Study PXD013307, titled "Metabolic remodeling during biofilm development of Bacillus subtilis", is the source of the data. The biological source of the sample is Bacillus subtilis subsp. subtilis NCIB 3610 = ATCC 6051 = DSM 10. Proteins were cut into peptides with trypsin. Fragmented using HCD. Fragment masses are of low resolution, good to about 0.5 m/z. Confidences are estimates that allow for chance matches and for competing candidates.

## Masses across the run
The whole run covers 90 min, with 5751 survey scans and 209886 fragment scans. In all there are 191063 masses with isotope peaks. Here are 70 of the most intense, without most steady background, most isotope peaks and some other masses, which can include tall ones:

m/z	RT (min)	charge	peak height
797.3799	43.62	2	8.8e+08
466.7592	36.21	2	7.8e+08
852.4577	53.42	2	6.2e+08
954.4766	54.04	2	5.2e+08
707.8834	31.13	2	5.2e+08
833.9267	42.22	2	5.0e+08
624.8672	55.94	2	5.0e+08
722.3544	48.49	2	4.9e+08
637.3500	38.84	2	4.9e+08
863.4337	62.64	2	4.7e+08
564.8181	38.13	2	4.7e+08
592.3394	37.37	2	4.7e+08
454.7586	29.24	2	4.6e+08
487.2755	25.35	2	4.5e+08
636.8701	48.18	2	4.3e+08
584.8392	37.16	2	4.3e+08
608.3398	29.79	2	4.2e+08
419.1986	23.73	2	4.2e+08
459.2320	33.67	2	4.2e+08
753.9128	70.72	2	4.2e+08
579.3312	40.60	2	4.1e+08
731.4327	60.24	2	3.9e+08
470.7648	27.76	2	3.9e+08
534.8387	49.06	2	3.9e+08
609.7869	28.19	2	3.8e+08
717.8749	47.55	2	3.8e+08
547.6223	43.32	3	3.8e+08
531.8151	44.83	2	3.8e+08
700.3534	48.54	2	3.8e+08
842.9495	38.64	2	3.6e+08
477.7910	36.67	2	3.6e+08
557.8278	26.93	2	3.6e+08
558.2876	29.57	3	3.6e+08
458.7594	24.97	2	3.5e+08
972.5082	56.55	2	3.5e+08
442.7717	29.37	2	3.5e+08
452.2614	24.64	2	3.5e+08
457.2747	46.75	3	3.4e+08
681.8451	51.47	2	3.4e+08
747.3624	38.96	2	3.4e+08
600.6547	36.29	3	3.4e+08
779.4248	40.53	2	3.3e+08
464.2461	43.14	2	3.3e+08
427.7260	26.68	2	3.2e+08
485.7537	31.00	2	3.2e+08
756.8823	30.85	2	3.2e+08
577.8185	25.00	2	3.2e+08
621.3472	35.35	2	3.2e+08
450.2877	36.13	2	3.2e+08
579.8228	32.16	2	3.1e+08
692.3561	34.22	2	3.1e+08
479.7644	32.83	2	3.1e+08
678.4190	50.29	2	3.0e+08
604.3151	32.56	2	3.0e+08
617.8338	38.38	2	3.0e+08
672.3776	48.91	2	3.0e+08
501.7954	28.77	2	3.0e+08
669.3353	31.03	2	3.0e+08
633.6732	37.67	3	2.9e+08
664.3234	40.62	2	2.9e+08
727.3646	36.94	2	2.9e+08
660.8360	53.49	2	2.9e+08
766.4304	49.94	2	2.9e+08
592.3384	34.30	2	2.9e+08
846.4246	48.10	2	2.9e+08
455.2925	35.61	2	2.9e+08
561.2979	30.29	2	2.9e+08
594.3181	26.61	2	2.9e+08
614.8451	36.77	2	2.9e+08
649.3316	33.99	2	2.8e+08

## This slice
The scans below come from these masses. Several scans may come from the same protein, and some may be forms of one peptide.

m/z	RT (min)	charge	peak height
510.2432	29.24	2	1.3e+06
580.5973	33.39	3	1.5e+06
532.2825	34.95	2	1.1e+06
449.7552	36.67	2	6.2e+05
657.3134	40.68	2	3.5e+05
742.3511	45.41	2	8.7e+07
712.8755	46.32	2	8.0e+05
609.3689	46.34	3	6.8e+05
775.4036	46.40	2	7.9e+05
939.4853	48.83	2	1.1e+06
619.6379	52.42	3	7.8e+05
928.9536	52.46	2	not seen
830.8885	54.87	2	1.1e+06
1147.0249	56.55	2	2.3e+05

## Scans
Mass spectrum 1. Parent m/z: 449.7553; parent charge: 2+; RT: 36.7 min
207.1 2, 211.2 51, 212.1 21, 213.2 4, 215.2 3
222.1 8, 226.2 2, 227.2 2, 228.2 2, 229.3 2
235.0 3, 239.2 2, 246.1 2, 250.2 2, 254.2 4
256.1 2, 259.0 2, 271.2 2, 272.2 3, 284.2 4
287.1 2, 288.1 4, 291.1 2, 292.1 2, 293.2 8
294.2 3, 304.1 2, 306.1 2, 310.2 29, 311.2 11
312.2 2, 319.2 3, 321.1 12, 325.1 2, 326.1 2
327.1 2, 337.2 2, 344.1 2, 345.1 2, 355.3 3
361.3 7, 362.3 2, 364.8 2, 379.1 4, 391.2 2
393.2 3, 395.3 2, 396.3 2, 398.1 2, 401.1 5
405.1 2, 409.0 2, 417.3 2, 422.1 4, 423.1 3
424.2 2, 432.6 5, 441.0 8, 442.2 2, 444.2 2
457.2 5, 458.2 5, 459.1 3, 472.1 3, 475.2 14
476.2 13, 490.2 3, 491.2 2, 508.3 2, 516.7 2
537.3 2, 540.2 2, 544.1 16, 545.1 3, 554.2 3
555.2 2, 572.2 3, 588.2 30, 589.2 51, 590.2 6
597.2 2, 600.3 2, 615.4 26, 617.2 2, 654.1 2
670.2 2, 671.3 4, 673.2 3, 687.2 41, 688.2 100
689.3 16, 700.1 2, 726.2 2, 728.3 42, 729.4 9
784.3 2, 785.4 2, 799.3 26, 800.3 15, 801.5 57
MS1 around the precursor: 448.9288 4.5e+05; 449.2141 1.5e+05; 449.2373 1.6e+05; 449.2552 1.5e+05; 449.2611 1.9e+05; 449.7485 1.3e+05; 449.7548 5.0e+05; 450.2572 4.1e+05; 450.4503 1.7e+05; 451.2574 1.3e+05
Assignments:
- 256.1: a3
- 310.2: y2
- 337.2: b4-H2O
- 441.0: parent-H2O++
- 457.2: y3
- 544.1: y4
- 545.1: y4 isotope
- 589.2: b6
- 590.2: b6 isotope
- 597.2: y5-H2O
- 615.4: y5
- 728.3: y6
- 729.4: y6 isotope
- 799.3: y7
- 800.3: y7 isotope
Sequence: VALASFYK (99%)
Protein: Uncharacterized protein YtlQ (ytlQ, O34471)

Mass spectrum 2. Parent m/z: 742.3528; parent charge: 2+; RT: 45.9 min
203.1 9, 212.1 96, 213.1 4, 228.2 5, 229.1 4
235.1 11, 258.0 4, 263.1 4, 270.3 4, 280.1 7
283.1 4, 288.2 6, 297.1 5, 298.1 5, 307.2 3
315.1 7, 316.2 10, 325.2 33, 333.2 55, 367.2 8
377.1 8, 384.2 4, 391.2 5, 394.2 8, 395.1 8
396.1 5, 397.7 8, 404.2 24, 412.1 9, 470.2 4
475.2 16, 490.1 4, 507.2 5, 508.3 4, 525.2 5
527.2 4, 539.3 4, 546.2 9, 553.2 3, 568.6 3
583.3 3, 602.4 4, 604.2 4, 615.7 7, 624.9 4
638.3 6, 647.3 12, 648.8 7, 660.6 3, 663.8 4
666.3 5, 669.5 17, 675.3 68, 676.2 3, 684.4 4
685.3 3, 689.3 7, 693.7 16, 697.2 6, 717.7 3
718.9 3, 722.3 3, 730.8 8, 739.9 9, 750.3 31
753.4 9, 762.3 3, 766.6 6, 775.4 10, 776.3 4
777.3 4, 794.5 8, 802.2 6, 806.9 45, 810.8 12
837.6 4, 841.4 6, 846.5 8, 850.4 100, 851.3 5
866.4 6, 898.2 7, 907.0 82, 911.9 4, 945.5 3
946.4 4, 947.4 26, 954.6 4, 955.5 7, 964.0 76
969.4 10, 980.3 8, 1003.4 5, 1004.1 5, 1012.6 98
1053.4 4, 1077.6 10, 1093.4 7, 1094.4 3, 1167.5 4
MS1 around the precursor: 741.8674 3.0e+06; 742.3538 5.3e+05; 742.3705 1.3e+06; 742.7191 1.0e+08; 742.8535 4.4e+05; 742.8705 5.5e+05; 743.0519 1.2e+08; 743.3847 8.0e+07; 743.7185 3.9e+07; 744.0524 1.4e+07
Assignments: none
Sequence: not identified

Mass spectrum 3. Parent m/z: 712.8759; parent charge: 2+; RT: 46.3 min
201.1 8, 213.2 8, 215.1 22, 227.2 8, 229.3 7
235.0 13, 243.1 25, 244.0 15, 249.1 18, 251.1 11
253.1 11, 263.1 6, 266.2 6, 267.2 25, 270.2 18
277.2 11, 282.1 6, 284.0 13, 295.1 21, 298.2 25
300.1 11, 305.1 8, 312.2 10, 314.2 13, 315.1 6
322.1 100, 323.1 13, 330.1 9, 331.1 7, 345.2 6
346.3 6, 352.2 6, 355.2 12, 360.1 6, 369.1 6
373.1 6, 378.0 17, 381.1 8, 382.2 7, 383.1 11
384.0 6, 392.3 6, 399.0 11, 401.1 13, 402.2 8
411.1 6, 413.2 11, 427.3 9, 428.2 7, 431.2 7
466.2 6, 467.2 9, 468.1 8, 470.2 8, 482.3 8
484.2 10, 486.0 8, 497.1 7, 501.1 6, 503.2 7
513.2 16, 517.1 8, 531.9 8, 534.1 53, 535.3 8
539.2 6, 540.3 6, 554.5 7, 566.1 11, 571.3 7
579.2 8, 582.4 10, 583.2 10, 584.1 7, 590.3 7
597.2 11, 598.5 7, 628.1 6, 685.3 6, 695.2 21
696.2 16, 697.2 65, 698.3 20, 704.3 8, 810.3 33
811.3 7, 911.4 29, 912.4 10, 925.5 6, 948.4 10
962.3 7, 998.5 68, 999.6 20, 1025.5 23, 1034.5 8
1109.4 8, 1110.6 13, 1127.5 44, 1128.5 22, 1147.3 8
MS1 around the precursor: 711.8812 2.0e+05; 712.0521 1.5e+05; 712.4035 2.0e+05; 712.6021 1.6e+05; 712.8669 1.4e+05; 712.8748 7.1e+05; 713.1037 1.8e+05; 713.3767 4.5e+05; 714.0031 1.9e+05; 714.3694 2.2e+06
Assignments:
- 270.2: a3
- 298.2: b3
- 305.1: y2-NH3
- 322.1: y2
- 427.3: b4
- 517.1: y4-NH3
- 534.1: y4
- 597.2: b6-H2O
- 697.2: y5
- 698.3: y5 isotope
- 810.3: y6
- 811.3: y6 isotope
- 911.4: y7
- 912.4: y7 isotope
- 998.5: y8
- 999.6: y8 isotope
- 1109.4: y9-H2O
- 1127.5: y9
- 1128.5: y9 isotope
Sequence: IAIESTIYPDFR (99%)
Protein: Phage-like element PBSX protein XkdN (xkdN, P54333)

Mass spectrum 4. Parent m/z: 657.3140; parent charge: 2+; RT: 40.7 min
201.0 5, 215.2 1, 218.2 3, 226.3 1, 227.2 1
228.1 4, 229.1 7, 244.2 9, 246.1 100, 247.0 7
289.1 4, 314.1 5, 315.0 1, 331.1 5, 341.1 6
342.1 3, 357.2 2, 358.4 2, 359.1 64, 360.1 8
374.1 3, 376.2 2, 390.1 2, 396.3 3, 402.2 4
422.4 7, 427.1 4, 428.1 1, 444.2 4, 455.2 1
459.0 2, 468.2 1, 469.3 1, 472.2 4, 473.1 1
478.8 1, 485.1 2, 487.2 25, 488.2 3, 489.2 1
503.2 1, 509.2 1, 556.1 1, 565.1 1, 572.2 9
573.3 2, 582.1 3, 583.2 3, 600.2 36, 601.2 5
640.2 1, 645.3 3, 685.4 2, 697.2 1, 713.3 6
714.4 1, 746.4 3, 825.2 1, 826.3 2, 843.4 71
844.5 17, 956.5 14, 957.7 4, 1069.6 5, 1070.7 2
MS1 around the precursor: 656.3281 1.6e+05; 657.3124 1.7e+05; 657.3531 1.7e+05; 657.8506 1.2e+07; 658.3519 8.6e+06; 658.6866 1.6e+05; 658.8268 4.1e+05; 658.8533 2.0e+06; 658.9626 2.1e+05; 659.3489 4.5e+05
Assignments:
- 341.1: b4-NH3
- 357.2: y3-H2O
- 459.0: a5
- 472.2: y4
- 473.1: y4 isotope
- 487.2: b5
- 488.2: b5 isotope
- 713.3: b7
- 714.4: b7 isotope
- 956.5: y8
- 957.7: y8 isotope
Sequence: QASAEEPEPVQ(+0.98)K (55%)
Protein: Uncharacterized protein YtlQ (ytlQ, O34471), if the peptide is right

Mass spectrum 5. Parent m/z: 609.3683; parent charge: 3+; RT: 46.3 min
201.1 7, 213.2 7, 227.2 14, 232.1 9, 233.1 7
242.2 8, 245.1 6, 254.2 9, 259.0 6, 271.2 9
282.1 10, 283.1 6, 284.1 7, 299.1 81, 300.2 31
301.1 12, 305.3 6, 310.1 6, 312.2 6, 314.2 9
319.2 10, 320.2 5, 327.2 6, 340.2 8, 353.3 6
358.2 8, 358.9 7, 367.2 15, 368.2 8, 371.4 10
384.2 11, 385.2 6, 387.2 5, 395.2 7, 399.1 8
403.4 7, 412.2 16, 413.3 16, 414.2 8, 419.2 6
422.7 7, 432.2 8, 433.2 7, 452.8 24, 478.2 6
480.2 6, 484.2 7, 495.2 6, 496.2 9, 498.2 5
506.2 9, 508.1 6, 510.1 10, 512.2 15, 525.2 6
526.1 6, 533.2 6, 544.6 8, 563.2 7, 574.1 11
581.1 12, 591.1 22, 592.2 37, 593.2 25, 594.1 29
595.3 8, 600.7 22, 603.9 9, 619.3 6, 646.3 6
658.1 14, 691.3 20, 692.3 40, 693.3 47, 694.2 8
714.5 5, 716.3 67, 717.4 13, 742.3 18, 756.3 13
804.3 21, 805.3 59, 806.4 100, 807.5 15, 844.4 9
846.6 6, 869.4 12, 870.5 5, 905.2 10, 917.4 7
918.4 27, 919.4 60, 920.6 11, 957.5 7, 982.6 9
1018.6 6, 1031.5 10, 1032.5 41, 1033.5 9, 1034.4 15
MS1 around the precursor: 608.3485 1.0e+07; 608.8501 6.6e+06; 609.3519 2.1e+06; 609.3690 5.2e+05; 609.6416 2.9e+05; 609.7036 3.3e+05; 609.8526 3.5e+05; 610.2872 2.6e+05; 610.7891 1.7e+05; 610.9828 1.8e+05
Assignments:
- 282.1: b3-H2O
- 387.2: y3-H2O
- 399.1: b4
- 495.2: b5-NH3
- 506.2: y4
- 512.2: b5
- 592.2: b6-NH3
- 619.3: y5
- 658.1: y11++
- 714.5: y12++
- 716.3: y6
- 717.4: y6 isotope
- 756.3: b7
- 844.4: y7
- 869.4: b8
- 870.5: b8 isotope
- 957.5: y8
- 982.6: b9
Sequence: KGNVIPFILKPITTER (99%)
Protein: Phage-like element PBSX protein XkdN (xkdN, P54333)

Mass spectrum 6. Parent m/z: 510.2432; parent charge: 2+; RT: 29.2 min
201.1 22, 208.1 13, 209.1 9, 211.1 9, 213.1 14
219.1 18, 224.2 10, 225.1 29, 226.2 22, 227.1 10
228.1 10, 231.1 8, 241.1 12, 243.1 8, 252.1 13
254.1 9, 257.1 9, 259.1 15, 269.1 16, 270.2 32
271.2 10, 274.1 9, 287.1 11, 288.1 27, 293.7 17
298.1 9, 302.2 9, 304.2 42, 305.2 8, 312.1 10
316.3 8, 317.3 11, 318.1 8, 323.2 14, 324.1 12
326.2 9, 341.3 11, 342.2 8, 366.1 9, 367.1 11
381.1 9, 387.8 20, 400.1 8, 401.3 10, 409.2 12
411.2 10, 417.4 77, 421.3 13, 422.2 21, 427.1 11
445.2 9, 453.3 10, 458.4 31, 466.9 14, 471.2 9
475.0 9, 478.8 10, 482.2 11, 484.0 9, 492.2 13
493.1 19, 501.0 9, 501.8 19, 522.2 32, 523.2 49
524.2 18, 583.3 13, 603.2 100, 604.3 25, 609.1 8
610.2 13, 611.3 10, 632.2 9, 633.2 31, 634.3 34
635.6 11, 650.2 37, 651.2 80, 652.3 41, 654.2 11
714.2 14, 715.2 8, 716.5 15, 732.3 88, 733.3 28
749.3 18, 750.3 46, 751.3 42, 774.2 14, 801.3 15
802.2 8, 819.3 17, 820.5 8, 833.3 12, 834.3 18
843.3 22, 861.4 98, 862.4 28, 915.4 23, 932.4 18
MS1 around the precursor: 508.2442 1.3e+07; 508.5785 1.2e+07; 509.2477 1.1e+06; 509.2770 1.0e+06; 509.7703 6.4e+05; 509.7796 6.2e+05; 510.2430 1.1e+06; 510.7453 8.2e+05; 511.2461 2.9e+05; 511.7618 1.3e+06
Assignments:
- 270.2: b3-H2O
- 288.1: b3
- 304.2: y2
- 417.4: y3
- 603.2: y4 or b5
- 732.3: y5
- 733.3: y5 isotope
- 861.4: y6
- 862.4: y6 isotope
- 932.4: y7
Sequence: SAEEWIER (99%)
Protein: Uncharacterized protein YtlQ (ytlQ, O34471)

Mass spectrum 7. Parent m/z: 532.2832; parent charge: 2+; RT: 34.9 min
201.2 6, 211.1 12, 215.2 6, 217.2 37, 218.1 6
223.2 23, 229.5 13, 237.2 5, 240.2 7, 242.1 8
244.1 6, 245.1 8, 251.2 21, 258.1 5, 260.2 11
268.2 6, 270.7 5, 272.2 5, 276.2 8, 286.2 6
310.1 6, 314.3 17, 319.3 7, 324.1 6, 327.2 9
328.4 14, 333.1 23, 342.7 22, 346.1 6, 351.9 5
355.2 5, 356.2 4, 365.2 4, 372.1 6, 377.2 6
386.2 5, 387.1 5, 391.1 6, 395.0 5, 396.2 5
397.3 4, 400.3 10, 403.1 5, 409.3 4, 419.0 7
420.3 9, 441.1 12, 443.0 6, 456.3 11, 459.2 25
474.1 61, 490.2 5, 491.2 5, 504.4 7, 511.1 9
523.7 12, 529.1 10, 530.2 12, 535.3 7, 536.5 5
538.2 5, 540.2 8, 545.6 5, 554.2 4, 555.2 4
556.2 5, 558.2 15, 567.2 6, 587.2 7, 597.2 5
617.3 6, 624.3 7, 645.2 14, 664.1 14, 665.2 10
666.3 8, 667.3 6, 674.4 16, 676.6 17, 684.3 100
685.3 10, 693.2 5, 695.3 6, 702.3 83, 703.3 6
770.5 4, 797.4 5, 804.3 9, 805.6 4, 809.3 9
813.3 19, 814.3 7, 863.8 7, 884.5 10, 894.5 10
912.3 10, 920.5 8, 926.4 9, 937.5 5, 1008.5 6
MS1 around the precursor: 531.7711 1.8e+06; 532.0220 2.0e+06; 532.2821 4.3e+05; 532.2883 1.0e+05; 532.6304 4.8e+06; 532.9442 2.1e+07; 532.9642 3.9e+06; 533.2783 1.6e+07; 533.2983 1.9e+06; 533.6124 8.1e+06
Assignments:
- 223.2: a2
- 251.2: b2
- 260.2: y2
- 386.2: a3
- 396.2: b3-H2O
- 511.1: b4-H2O
- 529.1: b4
- 535.3: y4
- 804.3: b6
- 813.3: y6
- 814.3: y6 isotope
- 926.4: y7
Sequence: HLYDFQLK (90%)
Protein: Uncharacterized protein YtlQ (ytlQ, O34471)

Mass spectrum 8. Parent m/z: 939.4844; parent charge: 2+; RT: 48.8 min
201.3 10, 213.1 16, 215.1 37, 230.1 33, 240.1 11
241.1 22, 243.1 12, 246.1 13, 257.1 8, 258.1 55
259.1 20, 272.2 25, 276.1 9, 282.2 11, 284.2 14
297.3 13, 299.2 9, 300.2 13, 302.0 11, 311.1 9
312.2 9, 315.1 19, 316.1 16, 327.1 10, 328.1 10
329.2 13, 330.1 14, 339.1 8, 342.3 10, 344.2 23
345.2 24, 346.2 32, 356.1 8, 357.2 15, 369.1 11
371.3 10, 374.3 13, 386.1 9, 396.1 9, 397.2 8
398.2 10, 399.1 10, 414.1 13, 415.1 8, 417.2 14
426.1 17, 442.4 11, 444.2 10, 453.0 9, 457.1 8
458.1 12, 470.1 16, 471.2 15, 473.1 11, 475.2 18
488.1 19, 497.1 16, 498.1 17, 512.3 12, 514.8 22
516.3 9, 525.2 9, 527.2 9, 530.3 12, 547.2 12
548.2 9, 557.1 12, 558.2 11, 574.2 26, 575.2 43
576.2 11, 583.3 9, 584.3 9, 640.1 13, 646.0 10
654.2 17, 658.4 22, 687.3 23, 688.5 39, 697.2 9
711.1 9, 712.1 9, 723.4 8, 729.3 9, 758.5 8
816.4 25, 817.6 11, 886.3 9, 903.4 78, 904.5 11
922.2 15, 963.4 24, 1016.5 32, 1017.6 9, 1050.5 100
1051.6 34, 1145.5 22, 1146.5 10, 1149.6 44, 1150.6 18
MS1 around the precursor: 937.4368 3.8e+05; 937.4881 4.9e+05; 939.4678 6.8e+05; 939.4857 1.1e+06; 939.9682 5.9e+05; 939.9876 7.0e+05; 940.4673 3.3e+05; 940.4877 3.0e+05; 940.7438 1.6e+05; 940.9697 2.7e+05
Assignments:
- 230.1: a2
- 240.1: b2-H2O
- 246.1: y2
- 258.1: b2
- 327.1: b3-H2O
- 345.2: b3
- 374.3: y3
- 414.1: b4-H2O
- 488.1: y4
- 575.2: y5
- 576.2: y5 isotope
- 688.5: y6
- 816.4: y7
- 903.4: y8
- 904.5: y8 isotope
- 1016.5: y9
- 1017.6: y9 isotope
- 1145.5: y10
- 1146.5: y10 isotope
Sequence: WASSTLSEISQLSNQVK (99%)
Protein: Uncharacterized protein YtlQ (ytlQ, O34471)

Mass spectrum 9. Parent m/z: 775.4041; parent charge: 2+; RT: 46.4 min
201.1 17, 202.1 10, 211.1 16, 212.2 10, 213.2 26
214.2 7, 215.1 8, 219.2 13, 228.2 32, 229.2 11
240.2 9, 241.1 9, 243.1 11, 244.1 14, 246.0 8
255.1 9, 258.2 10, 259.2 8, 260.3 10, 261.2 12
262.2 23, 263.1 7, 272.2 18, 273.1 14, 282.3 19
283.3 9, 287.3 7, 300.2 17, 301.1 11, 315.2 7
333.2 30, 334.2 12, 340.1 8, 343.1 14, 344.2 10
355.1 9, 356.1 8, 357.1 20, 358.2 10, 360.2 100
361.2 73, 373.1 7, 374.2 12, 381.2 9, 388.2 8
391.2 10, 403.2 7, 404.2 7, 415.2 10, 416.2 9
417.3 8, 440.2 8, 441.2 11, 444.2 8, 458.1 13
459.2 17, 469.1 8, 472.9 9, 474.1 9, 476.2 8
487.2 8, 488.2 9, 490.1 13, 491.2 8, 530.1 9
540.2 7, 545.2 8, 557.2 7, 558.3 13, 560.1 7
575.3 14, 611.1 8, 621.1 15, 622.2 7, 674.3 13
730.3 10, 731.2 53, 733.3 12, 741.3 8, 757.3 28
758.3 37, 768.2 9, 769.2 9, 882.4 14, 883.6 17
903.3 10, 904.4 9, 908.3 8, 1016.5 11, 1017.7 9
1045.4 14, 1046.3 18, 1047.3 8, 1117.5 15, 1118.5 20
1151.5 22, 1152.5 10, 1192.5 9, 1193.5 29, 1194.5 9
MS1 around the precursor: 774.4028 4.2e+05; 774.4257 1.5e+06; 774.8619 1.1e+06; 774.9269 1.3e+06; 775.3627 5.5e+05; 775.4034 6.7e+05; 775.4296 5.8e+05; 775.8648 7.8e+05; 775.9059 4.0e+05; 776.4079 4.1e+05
Assignments:
- 213.2: b2
- 243.1: y2-H2O
- 244.1: y2-NH3
- 261.2: y2
- 272.2: a3
- 282.3: b3-H2O
- 300.2: b3
- 374.2: y3
- 381.2: b4-H2O
- 674.3: y5
- 908.3: y7
- 1151.5: y10
- 1152.5: y10 isotope
Sequence: VLSVGGEYANWLNK (90%)
Protein: Phage-like element PBSX protein XkdN (xkdN, P54333) (or a close relative)

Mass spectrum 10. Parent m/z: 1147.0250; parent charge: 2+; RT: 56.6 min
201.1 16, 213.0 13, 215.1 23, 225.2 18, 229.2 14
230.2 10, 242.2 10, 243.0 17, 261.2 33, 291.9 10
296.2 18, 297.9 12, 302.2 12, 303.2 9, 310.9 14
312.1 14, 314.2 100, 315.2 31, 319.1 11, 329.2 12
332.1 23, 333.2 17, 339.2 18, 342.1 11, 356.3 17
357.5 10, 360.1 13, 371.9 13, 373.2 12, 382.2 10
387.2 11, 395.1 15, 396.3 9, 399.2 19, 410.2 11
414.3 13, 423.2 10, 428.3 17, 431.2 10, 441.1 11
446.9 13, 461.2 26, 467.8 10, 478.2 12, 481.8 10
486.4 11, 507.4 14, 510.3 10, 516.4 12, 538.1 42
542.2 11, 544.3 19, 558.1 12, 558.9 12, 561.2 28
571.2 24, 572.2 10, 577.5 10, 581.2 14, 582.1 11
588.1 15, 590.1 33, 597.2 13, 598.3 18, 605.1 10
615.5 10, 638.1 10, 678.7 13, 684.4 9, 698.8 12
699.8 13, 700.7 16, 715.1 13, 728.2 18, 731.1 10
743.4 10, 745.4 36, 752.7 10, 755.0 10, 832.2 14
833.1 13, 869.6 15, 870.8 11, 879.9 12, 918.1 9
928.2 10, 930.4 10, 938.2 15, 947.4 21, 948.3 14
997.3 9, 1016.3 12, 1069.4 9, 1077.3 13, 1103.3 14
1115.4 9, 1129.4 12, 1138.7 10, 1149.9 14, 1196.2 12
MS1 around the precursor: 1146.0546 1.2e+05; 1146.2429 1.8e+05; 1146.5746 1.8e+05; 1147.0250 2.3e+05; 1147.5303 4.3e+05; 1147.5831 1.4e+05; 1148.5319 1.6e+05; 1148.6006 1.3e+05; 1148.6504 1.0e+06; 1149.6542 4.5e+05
Assignments:
- 261.2: y2
- 296.2: b3-H2O
- 314.2: b3
- 332.1: y3
- 399.2: a4
- 461.2: y4
- 581.2: b6-NH3
- 590.1: y5
- 598.3: b6
- 745.4: b7
- 947.4: y8
- 948.3: y8 isotope
Sequence: AIEINGFEDDLEDLEEEAKN (90%)
Protein: Phage-like element PBSX protein XkdN (xkdN, P54333)

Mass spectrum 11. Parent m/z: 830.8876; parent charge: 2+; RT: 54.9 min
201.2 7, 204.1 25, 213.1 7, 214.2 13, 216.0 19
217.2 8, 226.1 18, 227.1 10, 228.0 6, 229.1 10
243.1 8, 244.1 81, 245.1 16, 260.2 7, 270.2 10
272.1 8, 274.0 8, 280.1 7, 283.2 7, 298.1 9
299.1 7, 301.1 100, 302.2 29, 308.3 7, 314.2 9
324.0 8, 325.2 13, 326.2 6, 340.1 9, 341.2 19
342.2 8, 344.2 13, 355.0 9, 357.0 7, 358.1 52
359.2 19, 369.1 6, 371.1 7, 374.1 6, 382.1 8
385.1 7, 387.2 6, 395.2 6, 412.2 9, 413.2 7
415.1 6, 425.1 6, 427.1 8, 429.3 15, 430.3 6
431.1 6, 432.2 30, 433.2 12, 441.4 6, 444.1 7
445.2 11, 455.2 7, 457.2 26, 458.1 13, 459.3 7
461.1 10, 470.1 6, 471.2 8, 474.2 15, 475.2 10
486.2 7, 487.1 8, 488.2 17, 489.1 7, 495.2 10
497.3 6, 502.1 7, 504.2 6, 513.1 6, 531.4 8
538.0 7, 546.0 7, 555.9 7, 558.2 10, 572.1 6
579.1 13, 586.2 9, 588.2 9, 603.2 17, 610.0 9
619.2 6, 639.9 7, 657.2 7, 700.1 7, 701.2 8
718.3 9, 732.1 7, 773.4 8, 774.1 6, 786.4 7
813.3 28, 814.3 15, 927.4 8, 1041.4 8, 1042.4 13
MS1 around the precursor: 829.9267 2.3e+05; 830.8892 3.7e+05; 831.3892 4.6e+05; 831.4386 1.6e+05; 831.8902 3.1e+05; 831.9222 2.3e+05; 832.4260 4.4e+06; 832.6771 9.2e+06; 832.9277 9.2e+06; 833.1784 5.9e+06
Assignments:
- 204.1: y2
- 216.0: a2
- 226.1: b2-H2O
- 244.1: b2
- 283.2: y3-H2O
- 301.1: y3
- 340.1: b3-H2O
- 341.2: b3-NH3
- 358.1: b3
- 432.2: y4
- 433.2: y4 isotope
- 457.2: b4
- 603.2: b5-NH3
- 718.3: b6-NH3
- 813.3: y7
- 814.3: y7 isotope
Sequence: NENVYDLSFFMPGK (99%)
Protein: Phage-like element PBSX protein XkdN (xkdN, P54333)

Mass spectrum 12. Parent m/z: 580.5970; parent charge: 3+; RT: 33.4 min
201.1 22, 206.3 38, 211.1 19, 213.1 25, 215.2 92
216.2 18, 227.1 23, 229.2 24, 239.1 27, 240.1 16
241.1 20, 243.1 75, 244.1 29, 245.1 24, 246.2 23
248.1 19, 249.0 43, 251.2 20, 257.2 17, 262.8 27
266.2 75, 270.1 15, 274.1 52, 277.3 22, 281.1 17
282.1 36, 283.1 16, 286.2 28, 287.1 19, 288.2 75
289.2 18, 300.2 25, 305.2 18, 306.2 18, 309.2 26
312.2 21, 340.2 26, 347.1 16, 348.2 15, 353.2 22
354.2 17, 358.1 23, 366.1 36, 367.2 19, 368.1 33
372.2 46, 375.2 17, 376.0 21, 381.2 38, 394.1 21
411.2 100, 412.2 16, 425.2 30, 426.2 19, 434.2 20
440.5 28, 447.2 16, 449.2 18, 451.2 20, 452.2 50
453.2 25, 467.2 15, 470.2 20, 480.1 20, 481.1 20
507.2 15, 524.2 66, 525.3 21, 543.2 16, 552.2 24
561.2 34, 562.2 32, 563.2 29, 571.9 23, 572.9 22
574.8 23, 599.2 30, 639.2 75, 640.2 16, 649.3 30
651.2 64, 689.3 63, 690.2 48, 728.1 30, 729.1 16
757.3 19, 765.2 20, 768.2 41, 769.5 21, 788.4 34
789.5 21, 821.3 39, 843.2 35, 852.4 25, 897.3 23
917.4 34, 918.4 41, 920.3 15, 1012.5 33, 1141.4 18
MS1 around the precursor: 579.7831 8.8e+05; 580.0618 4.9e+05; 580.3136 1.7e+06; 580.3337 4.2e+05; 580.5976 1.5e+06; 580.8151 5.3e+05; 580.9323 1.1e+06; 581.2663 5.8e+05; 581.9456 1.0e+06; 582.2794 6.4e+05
Assignments:
- 248.1: b2-H2O
- 249.0: b2-NH3
- 266.2: b2
- 274.1: y2
- 381.2: y9+++
- 394.1: y3-NH3
- 411.2: y3
- 412.2: y3 isotope
- 449.2: y7++
- 452.2: b3
- 507.2: y4-NH3 or y8++
- 524.2: y4
- 525.3: y4 isotope
- 574.8: parent-H2O+++
- 599.2: b4
- 639.2: y5
- 640.2: y5 isotope
- 768.2: y6
- 843.2: b6
- 897.3: y7
- 1012.5: y8
- 1141.4: y9
Sequence: HQWFEDEEDIHVR (99%)
Protein: Uncharacterized protein YtlQ (ytlQ, O34471)

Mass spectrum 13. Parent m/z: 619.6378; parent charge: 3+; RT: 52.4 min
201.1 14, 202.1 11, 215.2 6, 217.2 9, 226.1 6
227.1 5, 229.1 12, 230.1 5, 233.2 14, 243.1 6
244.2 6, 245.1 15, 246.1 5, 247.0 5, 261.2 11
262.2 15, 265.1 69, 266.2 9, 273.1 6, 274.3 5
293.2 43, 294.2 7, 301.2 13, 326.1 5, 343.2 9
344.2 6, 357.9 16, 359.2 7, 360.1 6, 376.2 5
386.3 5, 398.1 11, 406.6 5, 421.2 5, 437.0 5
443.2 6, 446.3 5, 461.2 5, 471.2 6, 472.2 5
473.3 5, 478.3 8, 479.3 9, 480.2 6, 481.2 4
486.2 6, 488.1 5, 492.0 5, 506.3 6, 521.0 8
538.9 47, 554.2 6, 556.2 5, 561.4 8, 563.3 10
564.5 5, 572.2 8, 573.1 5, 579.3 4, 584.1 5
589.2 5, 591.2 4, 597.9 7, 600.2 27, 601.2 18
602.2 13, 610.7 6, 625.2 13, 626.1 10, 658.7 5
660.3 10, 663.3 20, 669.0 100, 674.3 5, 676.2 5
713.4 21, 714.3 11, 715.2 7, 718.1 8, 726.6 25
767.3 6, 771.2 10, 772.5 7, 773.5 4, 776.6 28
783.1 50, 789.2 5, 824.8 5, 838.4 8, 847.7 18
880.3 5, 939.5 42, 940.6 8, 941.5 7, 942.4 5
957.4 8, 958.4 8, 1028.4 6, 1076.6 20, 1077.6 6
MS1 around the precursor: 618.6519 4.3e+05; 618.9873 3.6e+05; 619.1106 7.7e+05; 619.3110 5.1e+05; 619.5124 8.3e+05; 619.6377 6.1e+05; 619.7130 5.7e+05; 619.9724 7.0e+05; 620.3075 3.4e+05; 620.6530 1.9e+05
Assignments:
- 265.1: a2
- 293.2: b2
- 421.2: y3
- 538.9: y8++
- 600.2: b5-H2O
- 663.3: y5
- 669.0: y10++
- 726.6: y11++
- 776.6: y6
- 783.1: y12++
- 847.7: y13++
- 939.5: y7
- 940.6: y7 isotope
- 1076.6: y8
- 1077.6: y8 isotope
Sequence: YELDPYHYINQFVR (99%)
Protein: Uncharacterized protein YtlQ (ytlQ, O34471)

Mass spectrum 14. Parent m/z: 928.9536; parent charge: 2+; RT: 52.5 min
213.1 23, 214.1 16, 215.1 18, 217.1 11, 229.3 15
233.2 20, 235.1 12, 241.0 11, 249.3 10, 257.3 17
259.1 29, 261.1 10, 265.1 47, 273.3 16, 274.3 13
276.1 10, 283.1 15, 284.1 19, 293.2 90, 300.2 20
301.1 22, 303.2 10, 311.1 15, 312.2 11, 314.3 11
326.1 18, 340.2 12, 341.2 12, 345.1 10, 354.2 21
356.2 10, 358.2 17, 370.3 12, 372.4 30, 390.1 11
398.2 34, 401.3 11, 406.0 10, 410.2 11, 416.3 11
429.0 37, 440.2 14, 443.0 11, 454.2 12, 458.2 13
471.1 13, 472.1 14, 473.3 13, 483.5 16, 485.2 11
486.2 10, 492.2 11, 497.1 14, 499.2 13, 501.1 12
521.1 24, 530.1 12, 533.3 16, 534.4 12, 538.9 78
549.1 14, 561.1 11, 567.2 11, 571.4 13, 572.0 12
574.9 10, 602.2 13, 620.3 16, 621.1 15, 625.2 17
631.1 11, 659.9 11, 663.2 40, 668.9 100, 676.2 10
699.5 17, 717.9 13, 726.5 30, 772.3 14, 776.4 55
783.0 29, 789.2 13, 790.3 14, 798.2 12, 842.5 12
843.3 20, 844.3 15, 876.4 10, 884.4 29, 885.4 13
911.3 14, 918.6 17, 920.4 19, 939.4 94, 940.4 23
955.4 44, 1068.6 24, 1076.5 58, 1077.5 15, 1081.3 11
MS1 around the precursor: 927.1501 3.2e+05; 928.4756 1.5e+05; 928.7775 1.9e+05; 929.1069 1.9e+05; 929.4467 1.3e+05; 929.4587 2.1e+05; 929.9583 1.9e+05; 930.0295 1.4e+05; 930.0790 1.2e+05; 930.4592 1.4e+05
The same neutral mass as scan 13, in a different charge state and at about the same time. Shared peaks include that scan's b2, y5, y6, y7, y8, y8++ and y10++.
Assignments:
- 265.1: a2
- 293.2: b2
- 406.0: b3
- 521.1: b4
- 538.9: y8++
- 663.2: y5
- 668.9: y10++
- 776.4: y6
- 939.4: y7
- 940.4: y7 isotope
- 1076.5: y8
- 1077.5: y8 isotope
- 1081.3: b8
Sequence: YELDPYHYINQFVR (99%)
Protein: Uncharacterized protein YtlQ (ytlQ, O34471)

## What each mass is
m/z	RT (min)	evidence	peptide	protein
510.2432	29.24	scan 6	SAEEWIER	ytlQ
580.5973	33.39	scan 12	HQWFEDEEDIHVR	ytlQ
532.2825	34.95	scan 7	HLYDFQLK	ytlQ
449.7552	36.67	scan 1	VALASFYK	ytlQ
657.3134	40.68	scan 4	QASAEEPEPVQ(+0.98)K (uncertain)	ytlQ, if the peptide is right
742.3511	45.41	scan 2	not assigned	-
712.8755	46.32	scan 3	IAIESTIYPDFR	xkdN
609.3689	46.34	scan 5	KGNVIPFILKPITTER	xkdN
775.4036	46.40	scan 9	VLSVGGEYANWLNK	xkdN (or a close relative)
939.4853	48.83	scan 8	WASSTLSEISQLSNQVK	ytlQ
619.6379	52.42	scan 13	YELDPYHYINQFVR	ytlQ
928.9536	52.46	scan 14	YELDPYHYINQFVR	ytlQ
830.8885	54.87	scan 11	NENVYDLSFFMPGK	xkdN
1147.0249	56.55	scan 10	AIEINGFEDDLEDLEEEAKN	xkdN

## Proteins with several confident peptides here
- Scans 1, 6, 7, 8, 12, 13 and 14: 6 peptides of Uncharacterized protein YtlQ (ytlQ, O34471). These scans cover residues 14-27, 81-93, 99-106, 108-132 and 262-269 of its 304 residues. Scan 4 may belong here too.
- Scans 3, 5, 9, 10 and 11: 5 peptides of Phage-like element PBSX protein XkdN (xkdN, P54333). These scans cover residues 5-18, 37-52, 84-95 and 115-148 of its 148 residues. 1 of the peptides could also come from a close relative.